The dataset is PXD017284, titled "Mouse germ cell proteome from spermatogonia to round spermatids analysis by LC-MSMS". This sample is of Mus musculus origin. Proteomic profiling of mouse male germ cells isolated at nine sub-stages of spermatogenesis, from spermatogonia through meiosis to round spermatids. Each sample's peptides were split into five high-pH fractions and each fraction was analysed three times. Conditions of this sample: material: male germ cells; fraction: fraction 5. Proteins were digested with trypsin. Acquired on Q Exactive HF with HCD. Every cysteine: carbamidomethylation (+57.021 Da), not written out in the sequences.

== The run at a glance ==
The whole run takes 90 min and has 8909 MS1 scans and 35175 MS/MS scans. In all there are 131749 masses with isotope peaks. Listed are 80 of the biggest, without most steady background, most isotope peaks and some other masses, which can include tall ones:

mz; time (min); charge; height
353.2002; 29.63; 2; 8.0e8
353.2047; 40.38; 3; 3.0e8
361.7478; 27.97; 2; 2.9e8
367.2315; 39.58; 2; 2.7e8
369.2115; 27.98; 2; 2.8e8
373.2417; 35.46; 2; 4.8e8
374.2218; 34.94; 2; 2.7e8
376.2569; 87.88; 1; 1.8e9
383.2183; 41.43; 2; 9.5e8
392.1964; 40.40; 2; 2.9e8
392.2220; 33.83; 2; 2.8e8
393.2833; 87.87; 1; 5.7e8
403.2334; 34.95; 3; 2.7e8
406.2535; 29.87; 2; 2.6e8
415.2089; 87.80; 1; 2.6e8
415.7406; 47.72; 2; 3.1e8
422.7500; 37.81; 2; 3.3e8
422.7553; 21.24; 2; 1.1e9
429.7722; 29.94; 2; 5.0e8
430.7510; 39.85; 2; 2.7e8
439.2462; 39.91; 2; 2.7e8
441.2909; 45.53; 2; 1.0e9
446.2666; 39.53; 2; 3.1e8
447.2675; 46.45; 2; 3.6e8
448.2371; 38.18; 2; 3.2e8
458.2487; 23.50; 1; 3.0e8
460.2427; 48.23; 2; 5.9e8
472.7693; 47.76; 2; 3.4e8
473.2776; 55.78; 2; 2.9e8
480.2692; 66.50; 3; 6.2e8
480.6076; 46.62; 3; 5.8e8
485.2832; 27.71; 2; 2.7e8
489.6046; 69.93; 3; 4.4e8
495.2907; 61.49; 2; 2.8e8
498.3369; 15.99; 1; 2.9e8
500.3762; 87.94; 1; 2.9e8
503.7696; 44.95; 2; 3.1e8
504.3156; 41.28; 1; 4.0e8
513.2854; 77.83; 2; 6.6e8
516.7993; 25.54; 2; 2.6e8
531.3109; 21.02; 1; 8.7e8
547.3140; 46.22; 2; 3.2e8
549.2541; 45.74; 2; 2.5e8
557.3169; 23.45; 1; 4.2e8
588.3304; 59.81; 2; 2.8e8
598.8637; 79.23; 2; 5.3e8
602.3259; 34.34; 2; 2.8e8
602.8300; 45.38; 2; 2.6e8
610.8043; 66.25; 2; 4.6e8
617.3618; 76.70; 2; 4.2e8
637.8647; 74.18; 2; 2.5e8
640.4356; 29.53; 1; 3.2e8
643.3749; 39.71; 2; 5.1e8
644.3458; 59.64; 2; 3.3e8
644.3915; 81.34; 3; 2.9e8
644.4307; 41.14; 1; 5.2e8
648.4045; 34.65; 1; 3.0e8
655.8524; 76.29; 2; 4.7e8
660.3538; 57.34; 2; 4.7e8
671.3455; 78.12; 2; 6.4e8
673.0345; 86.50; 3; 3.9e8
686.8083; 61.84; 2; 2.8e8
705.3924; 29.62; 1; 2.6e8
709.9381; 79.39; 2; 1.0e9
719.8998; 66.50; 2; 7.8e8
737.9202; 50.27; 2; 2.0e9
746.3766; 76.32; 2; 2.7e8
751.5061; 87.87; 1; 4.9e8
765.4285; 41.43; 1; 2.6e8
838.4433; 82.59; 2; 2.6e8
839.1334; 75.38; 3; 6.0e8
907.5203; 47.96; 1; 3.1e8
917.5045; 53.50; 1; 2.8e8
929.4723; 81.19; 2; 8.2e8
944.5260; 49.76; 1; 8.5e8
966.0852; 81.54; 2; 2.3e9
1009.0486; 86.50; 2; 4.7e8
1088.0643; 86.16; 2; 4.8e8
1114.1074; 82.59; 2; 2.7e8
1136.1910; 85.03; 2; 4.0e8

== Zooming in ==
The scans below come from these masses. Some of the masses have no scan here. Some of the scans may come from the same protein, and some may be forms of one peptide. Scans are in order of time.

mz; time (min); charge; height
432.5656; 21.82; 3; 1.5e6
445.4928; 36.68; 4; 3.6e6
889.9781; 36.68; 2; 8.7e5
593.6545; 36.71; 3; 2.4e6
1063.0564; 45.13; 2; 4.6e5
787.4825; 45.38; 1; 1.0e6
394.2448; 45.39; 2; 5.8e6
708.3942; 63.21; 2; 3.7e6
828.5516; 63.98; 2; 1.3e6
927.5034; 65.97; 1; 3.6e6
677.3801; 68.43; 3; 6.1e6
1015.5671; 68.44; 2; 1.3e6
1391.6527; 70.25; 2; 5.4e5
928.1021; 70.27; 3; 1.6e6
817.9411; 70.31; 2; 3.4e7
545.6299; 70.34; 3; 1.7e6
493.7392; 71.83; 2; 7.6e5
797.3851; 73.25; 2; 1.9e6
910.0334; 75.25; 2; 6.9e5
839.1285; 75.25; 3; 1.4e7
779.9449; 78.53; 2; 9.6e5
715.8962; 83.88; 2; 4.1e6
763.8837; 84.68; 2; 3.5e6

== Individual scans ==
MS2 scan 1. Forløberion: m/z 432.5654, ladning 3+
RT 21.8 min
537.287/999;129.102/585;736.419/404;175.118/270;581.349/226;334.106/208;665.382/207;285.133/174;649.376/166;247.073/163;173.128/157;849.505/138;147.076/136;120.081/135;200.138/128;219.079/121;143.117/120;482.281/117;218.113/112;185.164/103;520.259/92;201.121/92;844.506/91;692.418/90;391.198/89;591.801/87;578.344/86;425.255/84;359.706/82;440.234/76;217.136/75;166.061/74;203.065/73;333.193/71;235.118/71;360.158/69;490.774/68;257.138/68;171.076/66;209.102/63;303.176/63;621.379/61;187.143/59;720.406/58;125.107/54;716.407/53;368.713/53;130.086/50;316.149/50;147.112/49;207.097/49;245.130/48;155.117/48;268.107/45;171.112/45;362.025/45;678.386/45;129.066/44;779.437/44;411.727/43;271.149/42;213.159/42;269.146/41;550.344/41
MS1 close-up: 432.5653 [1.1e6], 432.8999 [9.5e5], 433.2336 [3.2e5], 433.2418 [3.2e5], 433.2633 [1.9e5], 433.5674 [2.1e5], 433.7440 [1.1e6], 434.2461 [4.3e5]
Peak assignments: 173.13: a2 | 175.12: y1 | 201.12: b2 | 269.15: y4++ | 303.18: y2 | 316.15: b3 | 333.19: y5++ | 334.11: SDM internal | 360.16: DML internal | 368.71: y6++ | 425.26: y7++ | 440.23: y3 | 490.77: y8++ | 520.26: y4-NH3 | 537.29: y4 | 591.80: y10++ | 665.38: y5 | 736.42: y6 | 849.51: y7
Candidates, best first:
#1 LSDMLAKPHQR (99%)

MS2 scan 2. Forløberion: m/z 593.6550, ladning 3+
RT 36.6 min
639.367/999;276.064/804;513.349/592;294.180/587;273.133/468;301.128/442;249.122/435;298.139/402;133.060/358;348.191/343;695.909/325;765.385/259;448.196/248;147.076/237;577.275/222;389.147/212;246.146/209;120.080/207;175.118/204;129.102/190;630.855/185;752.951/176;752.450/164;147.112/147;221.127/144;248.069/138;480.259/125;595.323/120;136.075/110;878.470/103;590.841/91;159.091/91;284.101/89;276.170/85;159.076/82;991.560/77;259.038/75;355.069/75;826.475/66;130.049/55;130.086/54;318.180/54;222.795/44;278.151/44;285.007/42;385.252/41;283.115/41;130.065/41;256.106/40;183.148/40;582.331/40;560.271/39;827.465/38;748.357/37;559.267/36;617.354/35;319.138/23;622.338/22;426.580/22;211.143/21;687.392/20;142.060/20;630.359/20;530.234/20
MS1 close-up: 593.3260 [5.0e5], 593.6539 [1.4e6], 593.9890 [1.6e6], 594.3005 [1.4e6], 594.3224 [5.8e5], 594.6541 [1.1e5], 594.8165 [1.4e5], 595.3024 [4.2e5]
Peak assignments: 175.12: y1 | 248.07: a2 | 276.06: b2 | 385.25: y3 | 389.15: b3 | 513.35: y4 | 582.33: y10-NH3++ | 590.84: y10++ | 630.36: y11-H2O++ | 630.86: y11-NH3++ | 639.37: y11++ | 687.39: y12-NH3++ | 695.91: y12++ | 752.45: y13++ | 752.95: y13++ 13C | 826.48: y7
Candidates, best first:
#1 DCILPPTRPTDKPLR (99%)

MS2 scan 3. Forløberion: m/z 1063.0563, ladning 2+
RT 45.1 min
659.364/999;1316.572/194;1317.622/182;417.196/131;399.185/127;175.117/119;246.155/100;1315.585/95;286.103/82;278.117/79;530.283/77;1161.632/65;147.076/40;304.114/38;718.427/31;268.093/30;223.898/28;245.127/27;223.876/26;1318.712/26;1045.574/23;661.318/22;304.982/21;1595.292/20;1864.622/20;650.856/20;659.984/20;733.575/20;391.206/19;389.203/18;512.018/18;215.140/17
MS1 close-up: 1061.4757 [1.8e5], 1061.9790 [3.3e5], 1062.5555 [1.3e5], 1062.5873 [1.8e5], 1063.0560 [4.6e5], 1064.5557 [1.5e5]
Peak assignments: none made
Candidates, best first: no peptide assigned

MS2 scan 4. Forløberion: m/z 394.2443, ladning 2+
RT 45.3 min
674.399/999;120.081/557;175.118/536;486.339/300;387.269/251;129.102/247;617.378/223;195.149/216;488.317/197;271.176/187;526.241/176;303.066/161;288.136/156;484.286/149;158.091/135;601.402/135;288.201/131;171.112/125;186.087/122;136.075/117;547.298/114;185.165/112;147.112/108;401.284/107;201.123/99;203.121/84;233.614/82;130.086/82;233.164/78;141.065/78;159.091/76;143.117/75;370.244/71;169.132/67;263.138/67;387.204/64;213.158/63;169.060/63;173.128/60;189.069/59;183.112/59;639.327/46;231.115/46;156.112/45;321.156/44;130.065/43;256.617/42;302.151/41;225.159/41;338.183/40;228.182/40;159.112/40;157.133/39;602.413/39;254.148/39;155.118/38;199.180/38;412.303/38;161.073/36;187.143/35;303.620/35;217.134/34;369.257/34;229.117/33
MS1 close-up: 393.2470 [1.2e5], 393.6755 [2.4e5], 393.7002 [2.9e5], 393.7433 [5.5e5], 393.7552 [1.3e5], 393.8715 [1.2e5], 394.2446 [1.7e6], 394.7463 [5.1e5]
Peak assignments: 143.12: a2 | 158.09: y1-NH3 | 171.11: b2 | 175.12: y1 | 271.18: y2-NH3 | 288.14: GMV internal | 288.20: y2 | 302.15: b3 | 369.26: y3-H2O | 370.24: y3-NH3 | 387.20: GMVV internal | 387.27: y3 | 486.34: y4 | 617.38: y5 | 674.40: y6
Candidates, best first:
#1 IGMVVIR (99%)

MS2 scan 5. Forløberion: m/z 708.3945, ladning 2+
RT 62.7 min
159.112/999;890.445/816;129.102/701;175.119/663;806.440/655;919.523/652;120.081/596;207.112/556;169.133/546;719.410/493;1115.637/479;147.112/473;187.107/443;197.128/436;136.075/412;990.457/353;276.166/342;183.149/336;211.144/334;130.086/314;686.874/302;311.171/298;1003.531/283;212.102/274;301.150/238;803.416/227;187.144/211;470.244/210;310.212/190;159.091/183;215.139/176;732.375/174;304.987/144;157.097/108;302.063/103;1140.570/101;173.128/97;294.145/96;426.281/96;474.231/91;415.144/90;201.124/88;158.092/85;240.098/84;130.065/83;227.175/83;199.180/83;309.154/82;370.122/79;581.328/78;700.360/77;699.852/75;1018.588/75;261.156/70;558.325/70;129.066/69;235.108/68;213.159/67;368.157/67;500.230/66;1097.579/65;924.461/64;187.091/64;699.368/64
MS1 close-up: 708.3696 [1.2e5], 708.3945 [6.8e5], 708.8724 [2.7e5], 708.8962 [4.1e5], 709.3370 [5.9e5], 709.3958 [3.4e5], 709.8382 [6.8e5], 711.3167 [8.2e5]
Peak assignments: 120.08: Imm-F | 129.10: y1-H2O | 130.09: y1-NH3 | 147.11: y1 | 159.11: a2 | 187.11: b2 | 301.15: b3 | 310.21: PVL internal | 311.17: VNP internal | 474.23: PTQF internal | 558.33: y10++ | 719.41: y6 | 806.44: y7 | 919.52: y8 | 1018.59: y9 | 1115.64: y10
Candidates, best first:
#1 SVNPVLSPTQFVK (99%)

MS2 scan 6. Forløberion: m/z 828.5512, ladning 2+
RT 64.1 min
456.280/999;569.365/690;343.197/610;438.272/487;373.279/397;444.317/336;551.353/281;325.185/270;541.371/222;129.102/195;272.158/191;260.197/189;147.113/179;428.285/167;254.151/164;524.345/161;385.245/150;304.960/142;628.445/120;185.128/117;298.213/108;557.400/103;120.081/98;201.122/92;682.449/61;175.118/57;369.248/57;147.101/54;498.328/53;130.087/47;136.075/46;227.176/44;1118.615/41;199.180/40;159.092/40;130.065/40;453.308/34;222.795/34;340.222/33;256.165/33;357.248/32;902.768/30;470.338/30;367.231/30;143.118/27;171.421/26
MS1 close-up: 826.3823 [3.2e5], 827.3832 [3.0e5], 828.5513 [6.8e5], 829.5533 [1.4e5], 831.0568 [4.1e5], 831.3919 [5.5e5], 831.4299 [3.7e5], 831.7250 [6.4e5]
Peak assignments: none made
Candidates, best first: unidentified

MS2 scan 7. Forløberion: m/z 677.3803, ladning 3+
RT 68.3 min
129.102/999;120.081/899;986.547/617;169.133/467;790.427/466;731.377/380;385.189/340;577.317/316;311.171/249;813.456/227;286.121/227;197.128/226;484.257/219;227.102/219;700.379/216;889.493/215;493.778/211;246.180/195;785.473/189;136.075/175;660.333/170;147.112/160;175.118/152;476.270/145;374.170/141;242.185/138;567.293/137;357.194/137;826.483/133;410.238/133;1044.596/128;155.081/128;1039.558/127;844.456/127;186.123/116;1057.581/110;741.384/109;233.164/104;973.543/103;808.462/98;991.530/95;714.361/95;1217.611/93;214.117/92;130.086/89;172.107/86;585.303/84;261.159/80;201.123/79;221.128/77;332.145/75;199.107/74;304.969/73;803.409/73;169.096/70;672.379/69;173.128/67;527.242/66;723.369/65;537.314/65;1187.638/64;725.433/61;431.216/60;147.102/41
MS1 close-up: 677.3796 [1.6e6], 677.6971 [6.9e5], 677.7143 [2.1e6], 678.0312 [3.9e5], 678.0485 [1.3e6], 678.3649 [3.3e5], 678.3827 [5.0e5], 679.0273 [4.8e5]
Peak assignments: 120.08: Imm-F | 129.10: y1-H2O | 130.09: y1-NH3 | 147.11: y1 | 242.19: b2 | 246.18: y2 | 286.12: PGM internal | 311.17: PVN internal | 332.15: TTE internal | 385.19: PGMV internal | 410.24: PVNV internal | 476.27: y4 | 484.26: PGMVV internal | 493.78: y9++ | 577.32: y5 | 585.30: PGMVVT internal | 725.43: b7 | 790.43: y7 | 826.48: b8 | 889.49: y8 | 973.54: b9 | 986.55: y9 | 1044.60: b10 | 1057.58: y10
Candidates, best first:
#1 LKPGMVVTFAPVNVTTEVK (99%)

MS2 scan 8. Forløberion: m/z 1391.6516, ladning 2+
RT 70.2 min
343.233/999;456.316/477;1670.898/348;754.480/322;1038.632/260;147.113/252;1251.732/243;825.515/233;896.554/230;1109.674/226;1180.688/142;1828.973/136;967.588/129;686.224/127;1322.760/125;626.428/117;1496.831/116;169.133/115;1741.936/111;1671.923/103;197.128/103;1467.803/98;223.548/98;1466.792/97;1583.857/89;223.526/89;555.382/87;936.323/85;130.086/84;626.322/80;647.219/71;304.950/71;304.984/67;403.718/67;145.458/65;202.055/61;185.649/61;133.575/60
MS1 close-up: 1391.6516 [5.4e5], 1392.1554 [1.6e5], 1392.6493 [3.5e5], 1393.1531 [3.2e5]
Peak assignments: 130.09: y1-NH3 | 147.11: y1 | 169.13: PV-CO internal | 197.13: PV internal | 343.23: y3 | 456.32: y4 | 555.38: y5 | 626.43: y6 | 647.22: b9 | 686.22: b10-H2O | 754.48: y8 | 825.52: y9 | 896.55: y10 | 936.32: b12-H2O | 967.59: y11 | 1038.63: y12 | 1109.67: y13 | 1180.69: y14 | 1251.73: y15 | 1322.76: y16 | 1496.83: y18 | 1583.86: y19 | 1670.90: y20 | 1741.94: y21 | 1828.97: y22
Candidates, best first:
#1 SGGGGCGGGGSYSASSSSAAAAAAAAGAAVLPVK (99%)

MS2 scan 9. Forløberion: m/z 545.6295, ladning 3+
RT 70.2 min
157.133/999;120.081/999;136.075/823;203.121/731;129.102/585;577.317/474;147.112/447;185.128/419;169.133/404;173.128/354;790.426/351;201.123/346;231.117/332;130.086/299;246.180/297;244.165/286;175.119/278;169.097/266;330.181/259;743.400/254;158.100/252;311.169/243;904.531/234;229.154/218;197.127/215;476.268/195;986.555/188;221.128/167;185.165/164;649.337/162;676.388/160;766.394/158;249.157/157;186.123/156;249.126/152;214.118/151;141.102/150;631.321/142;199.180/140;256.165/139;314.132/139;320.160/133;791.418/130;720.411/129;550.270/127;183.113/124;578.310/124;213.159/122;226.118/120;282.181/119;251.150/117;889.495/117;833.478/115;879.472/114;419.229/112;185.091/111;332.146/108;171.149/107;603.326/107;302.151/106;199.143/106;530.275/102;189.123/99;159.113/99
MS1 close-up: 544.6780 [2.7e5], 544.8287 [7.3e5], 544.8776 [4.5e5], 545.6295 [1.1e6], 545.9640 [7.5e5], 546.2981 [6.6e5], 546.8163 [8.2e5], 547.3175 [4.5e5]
Compared with scan 7, this peptide measures about 395.25 Da lighter. Shared peaks include scan 7's y1, y2, y4, y5, y7, y8 and y9. Shifted by that mass: that scan's b7 to 330.18 (b3 here), b10 to 649.34 (b6 here).
Peak assignments: 120.08: Imm-F | 129.10: y1-H2O | 130.09: y1-NH3 | 147.11: y1 | 203.12: a2 | 229.15: y2-NH3 | 231.12: b2 | 246.18: y2 | 302.15: TFA-H2O internal | 311.17: PVN internal | 314.13: TTE-H2O internal | 320.16: TFA internal | 330.18: b3 | 332.15: TTE internal | 419.23: VTFA internal | 476.27: y4 | 577.32: y5 | 578.31: b5 | 631.32: b6-H2O | 649.34: b6 | 676.39: y6 | 790.43: y7 | 889.50: y8 | 986.56: y9
Candidates, best first:
#1 MVVTFAPVNVTTEVK (99%)

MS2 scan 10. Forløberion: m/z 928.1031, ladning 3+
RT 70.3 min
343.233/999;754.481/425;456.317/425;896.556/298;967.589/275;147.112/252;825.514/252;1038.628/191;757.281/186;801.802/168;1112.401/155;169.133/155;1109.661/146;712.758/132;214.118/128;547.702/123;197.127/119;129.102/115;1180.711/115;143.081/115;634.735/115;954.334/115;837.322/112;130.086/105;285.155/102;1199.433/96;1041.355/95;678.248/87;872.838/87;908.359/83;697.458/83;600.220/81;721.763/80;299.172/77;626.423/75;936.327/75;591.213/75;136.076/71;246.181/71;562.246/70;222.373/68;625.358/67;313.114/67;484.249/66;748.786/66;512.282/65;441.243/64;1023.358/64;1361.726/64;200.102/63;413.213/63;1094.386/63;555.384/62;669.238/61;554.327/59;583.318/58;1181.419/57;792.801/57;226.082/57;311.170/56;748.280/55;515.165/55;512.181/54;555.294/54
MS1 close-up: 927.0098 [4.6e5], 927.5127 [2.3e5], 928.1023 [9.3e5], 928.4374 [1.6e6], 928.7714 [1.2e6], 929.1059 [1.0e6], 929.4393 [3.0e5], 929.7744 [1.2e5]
The same neutral mass as scan 8, at another charge and at about the same time. Shared peaks include that scan's y6, y8, y9, y10, y11, y12, y13 and y14.
Peak assignments: 129.10: y1-H2O | 130.09: y1-NH3 | 136.08: Imm-Y | 143.08: AA internal | 147.11: y1 | 169.13: PV-CO internal | 197.13: PV internal | 200.10: AAG internal | 214.12: AAA internal | 246.18: y2 | 285.16: AAAA internal | 299.17: GAAV internal | 343.23: y3 | 456.32: y4 | 515.17: b7-H2O | 555.38: y5 | 626.42: y6 | 697.46: y7 | 754.48: y8 | 825.51: y9 | 896.56: y10 | 936.33: b12-H2O | 954.33: b12 | 967.59: y11 | 1023.36: b13-H2O | 1038.63: y12 | 1094.39: b14-H2O | 1109.66: y13 | 1112.40: b14 | 1180.71: y14 | 1181.42: b15-H2O | 1199.43: b15
Candidates, best first:
#1 SGGGGCGGGGSYSASSSSAAAAAAAAGAAVLPVK (99%)

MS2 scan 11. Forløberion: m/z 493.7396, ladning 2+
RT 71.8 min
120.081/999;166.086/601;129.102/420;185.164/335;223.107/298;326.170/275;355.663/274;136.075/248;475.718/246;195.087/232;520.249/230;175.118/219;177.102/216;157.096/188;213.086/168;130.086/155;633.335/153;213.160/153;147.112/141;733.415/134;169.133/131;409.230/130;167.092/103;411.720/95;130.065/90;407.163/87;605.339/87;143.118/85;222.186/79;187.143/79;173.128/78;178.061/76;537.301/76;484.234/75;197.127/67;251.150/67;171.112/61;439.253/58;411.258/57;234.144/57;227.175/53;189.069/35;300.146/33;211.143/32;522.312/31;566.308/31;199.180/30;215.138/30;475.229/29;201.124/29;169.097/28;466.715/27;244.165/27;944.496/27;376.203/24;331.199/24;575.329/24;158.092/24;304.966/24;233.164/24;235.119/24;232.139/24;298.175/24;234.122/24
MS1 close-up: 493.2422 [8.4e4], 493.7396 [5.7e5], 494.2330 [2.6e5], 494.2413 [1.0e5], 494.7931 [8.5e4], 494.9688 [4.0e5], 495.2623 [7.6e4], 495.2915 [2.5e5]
Peak assignments: none made
Candidates, best first: unknown

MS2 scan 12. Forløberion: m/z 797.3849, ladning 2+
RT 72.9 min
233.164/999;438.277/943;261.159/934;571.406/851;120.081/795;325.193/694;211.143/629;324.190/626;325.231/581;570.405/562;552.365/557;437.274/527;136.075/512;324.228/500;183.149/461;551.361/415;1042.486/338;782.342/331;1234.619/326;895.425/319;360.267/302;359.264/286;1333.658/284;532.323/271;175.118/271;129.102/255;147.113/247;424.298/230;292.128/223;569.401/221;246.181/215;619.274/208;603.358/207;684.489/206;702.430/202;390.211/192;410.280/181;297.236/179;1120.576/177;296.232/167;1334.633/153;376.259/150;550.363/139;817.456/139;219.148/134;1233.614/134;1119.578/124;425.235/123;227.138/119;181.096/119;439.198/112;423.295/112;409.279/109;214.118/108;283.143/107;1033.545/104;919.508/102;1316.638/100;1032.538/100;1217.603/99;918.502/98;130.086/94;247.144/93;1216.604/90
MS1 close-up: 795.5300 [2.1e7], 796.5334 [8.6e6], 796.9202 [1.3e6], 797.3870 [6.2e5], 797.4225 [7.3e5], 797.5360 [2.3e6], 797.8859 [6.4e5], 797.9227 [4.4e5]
Peak assignments: 120.08: Imm-F | 136.08: Imm-Y | 175.12: y1 | 233.16: a2 | 261.16: b2 | 390.21: y3 | 439.20: FYQ internal | 619.27: y5 | 782.34: y6 | 895.43: y7 | 1042.49: y8
Candidates, best first:
#1 IFYQFLYNN[Deamidated]NTR (80%)
#2 IFYQFLYN[Deamidated]NNTR (20%)

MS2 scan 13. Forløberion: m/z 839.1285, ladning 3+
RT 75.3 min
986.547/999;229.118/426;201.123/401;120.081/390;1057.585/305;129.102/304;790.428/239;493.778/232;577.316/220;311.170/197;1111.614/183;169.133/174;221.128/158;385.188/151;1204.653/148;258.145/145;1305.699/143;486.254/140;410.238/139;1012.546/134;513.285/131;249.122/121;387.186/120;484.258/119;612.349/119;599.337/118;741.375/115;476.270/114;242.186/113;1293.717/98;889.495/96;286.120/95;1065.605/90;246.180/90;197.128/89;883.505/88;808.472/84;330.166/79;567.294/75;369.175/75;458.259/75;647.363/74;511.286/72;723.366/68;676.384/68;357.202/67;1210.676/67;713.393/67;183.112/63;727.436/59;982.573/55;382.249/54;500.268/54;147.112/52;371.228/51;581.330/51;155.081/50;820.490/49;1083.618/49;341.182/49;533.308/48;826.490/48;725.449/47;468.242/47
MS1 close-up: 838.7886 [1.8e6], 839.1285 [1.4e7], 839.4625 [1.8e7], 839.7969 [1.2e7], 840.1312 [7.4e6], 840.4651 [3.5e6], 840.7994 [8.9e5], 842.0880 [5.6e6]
Compared with scan 7, this peptide measures about 485.24 Da heavier. Recurring here: that scan's y2, y4, y5, y7, y8, y9, y9++ and y10. Moved by the same mass: scan 7's b2 to 727.44 (b7 here), b7 to 1210.68 (b12 here).
Peak assignments: 120.08: Imm-F | 129.10: y1-H2O | 147.11: y1 | 155.08: PG internal | 169.13: PV-CO internal | 197.13: PV internal | 201.12: a2 | 221.13: TF-CO internal | 229.12: b2 | 242.19: LK internal | 246.18: y2 | 249.12: TF internal | 258.15: TGV internal | 286.12: PGM internal | 311.17: PVN internal | 330.17: b3 | 369.18: b4-H2O | 371.23: TGVL internal | 385.19: PGMV internal | 387.19: b4 | 410.24: PVNV internal | 458.26: y4-H2O | 468.24: b5-H2O | 476.27: y4 | 484.26: PGMVV internal | 486.25: b5 | 493.78: y9++ | 511.29: PVNVT internal | 577.32: y5 | 581.33: b6-H2O | 599.34: b6 | 647.36: b13-H2O++ | 676.38: y6 | 727.44: b7 | 790.43: y7 | 889.50: y8 | 986.55: y9 | 1012.55: b10 | 1057.59: y10 | 1083.62: a11 | 1111.61: b11 | 1204.65: y11 | 1210.68: b12 | 1293.72: b13-H2O | 1305.70: y12
Candidates, best first:
#1 VETGVLKPGMVVTFAPVNVTTEVK (99%)

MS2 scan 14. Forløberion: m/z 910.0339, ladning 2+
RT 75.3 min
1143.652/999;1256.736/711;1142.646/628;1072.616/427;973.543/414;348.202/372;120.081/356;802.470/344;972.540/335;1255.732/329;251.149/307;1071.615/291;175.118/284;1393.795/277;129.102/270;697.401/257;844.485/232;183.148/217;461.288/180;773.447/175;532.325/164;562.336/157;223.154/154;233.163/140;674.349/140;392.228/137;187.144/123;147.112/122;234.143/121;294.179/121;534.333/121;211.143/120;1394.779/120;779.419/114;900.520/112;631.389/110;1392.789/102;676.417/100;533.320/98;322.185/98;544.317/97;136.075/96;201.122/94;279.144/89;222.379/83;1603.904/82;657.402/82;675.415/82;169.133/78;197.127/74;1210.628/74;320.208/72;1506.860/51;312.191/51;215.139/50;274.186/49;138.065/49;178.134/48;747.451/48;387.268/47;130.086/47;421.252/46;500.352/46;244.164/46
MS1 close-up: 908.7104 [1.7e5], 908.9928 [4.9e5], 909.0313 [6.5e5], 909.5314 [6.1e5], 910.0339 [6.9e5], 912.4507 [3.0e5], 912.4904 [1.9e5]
Peak assignments: 120.08: Imm-F | 136.08: Imm-Y | 175.12: y1 | 392.23: a3 | 676.42: y5 | 747.45: y6 | 773.45: y13-NH3++ | 1072.62: b9 | 1143.65: b10 | 1256.74: b11
Candidates, best first:
#1 KQYLQIRAAALFIQR (25%)

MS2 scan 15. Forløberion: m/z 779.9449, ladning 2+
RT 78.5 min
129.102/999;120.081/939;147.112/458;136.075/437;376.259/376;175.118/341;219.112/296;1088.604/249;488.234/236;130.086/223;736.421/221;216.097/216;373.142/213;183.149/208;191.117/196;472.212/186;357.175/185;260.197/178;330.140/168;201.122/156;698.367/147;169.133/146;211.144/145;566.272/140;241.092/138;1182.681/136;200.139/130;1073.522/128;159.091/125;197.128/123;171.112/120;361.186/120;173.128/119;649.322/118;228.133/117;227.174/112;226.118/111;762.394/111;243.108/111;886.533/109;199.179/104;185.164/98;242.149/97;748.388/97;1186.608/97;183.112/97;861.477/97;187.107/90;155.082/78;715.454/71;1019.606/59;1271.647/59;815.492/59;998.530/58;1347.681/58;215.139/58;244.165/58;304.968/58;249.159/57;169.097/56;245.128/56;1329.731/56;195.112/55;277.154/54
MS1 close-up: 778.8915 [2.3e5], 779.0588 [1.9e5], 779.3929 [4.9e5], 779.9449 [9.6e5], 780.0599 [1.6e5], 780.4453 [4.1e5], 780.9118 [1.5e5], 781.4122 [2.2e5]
Peak assignments: 120.08: Imm-F | 129.10: y1-H2O | 130.09: y1-NH3 | 136.08: Imm-Y | 147.11: y1 | 260.20: y2 | 698.37: b11-NH3++ | 1019.61: y8 | 1073.52: b8 | 1182.68: y9 | 1186.61: b9 | 1329.73: y10
Candidates, best first:
#1 KTFYYLEQLILK (99%)

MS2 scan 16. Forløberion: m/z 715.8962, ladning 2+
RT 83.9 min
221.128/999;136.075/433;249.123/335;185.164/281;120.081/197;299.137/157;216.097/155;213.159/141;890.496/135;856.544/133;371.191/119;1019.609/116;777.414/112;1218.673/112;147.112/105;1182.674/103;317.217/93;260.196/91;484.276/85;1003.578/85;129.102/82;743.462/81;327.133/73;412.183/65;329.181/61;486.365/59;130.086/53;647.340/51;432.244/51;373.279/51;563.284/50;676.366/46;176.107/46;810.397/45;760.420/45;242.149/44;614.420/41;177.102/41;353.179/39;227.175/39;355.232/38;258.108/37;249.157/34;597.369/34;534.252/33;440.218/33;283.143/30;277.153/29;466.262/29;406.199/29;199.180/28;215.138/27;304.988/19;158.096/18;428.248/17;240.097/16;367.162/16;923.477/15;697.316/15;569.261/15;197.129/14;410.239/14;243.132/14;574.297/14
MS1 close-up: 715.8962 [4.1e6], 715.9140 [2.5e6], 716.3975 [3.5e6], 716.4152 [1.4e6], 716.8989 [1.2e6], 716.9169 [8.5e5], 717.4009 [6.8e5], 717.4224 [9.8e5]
Against scan 15, this peptide measures about 128.10 Da lighter. The peaks in common include scan 15's y1, y2, y8 and y9.
Peak assignments: 120.08: Imm-F | 129.10: y1-H2O | 130.09: y1-NH3 | 136.08: Imm-Y | 147.11: y1 | 199.18: LI-CO internal | 215.14: LE-CO internal | 221.13: a2 | 227.18: LI internal | 240.10: EQ-H2O internal | 242.15: QL internal | 243.13: LE internal | 249.12: b2 | 249.16: YL-CO internal | 258.11: EQ internal | 260.20: y2 | 277.15: YL internal | 299.14: YY-CO internal | 327.13: YY internal | 353.18: LEQ-H2O internal | 355.23: QLI internal | 371.19: LEQ internal | 373.28: y3 | 412.18: b3 | 440.22: YYL internal | 484.28: LEQL internal | 486.37: y4 | 534.25: YLEQ internal | 569.26: YYLE internal | 614.42: y5 | 743.46: y6 | 856.54: y7 | 1019.61: y8 | 1182.67: y9
Candidates, best first:
#1 TFYYLEQLILK (99%)

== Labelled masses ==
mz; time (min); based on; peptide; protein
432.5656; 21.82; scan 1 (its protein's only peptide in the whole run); LSDMLAKPHQR; Plekhg5 (rests on one peptide)
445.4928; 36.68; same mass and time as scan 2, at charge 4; DCILPPTRPTDKPLR; Eef1a1
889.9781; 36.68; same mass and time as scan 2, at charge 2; DCILPPTRPTDKPLR; Eef1a1
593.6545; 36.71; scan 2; DCILPPTRPTDKPLR; Eef1a1
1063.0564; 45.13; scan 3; not assigned; -
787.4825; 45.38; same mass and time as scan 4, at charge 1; IGMVVIR; Snrpg
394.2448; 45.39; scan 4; IGMVVIR; Snrpg
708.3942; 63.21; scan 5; SVNPVLSPTQFVK; Aspm
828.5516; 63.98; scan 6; not assigned; -
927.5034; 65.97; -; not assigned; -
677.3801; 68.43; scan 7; LKPGMVVTFAPVNVTTEVK; Eef1a1
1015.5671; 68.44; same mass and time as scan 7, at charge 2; LKPGMVVTFAPVNVTTEVK; Eef1a1
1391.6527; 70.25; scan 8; SGGGGCGGGGSYSASSSSAAAAAAAAGAAVLPVK; Suz12
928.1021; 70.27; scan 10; SGGGGCGGGGSYSASSSSAAAAAAAAGAAVLPVK; Suz12
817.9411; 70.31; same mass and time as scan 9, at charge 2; MVVTFAPVNVTTEVK; Eef1a1
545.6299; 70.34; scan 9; MVVTFAPVNVTTEVK; Eef1a1
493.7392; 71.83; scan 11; not assigned; -
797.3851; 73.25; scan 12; IFYQFLYNN[Deamidated]NTR (site uncertain); Suz12
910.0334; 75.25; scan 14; KQYLQIRAAALFIQR (only a guess); Aspm, if the peptide is right
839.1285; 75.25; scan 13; VETGVLKPGMVVTFAPVNVTTEVK; Eef1a1
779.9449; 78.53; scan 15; KTFYYLEQLILK; Nmd3
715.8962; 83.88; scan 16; TFYYLEQLILK; Nmd3
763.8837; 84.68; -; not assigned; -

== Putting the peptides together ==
- Scans 2, 7, 9 and 13: 4 peptides of Elongation factor 1-alpha 1 (Eef1a1, P10126). These scans cover residues 233-247 and 267-290 of its 462 residues.
- Scans 8, 10 and 12: 2 peptides of Polycomb protein Suz12 (Suz12, Q80U70). These scans cover residues 41-74 and 430-441 of its 741 residues.
- Scans 15 and 16: 2 peptides of 60S ribosomal export protein NMD3 (Nmd3, Q99L48). These scans cover residues 167-178 of its 503 residues.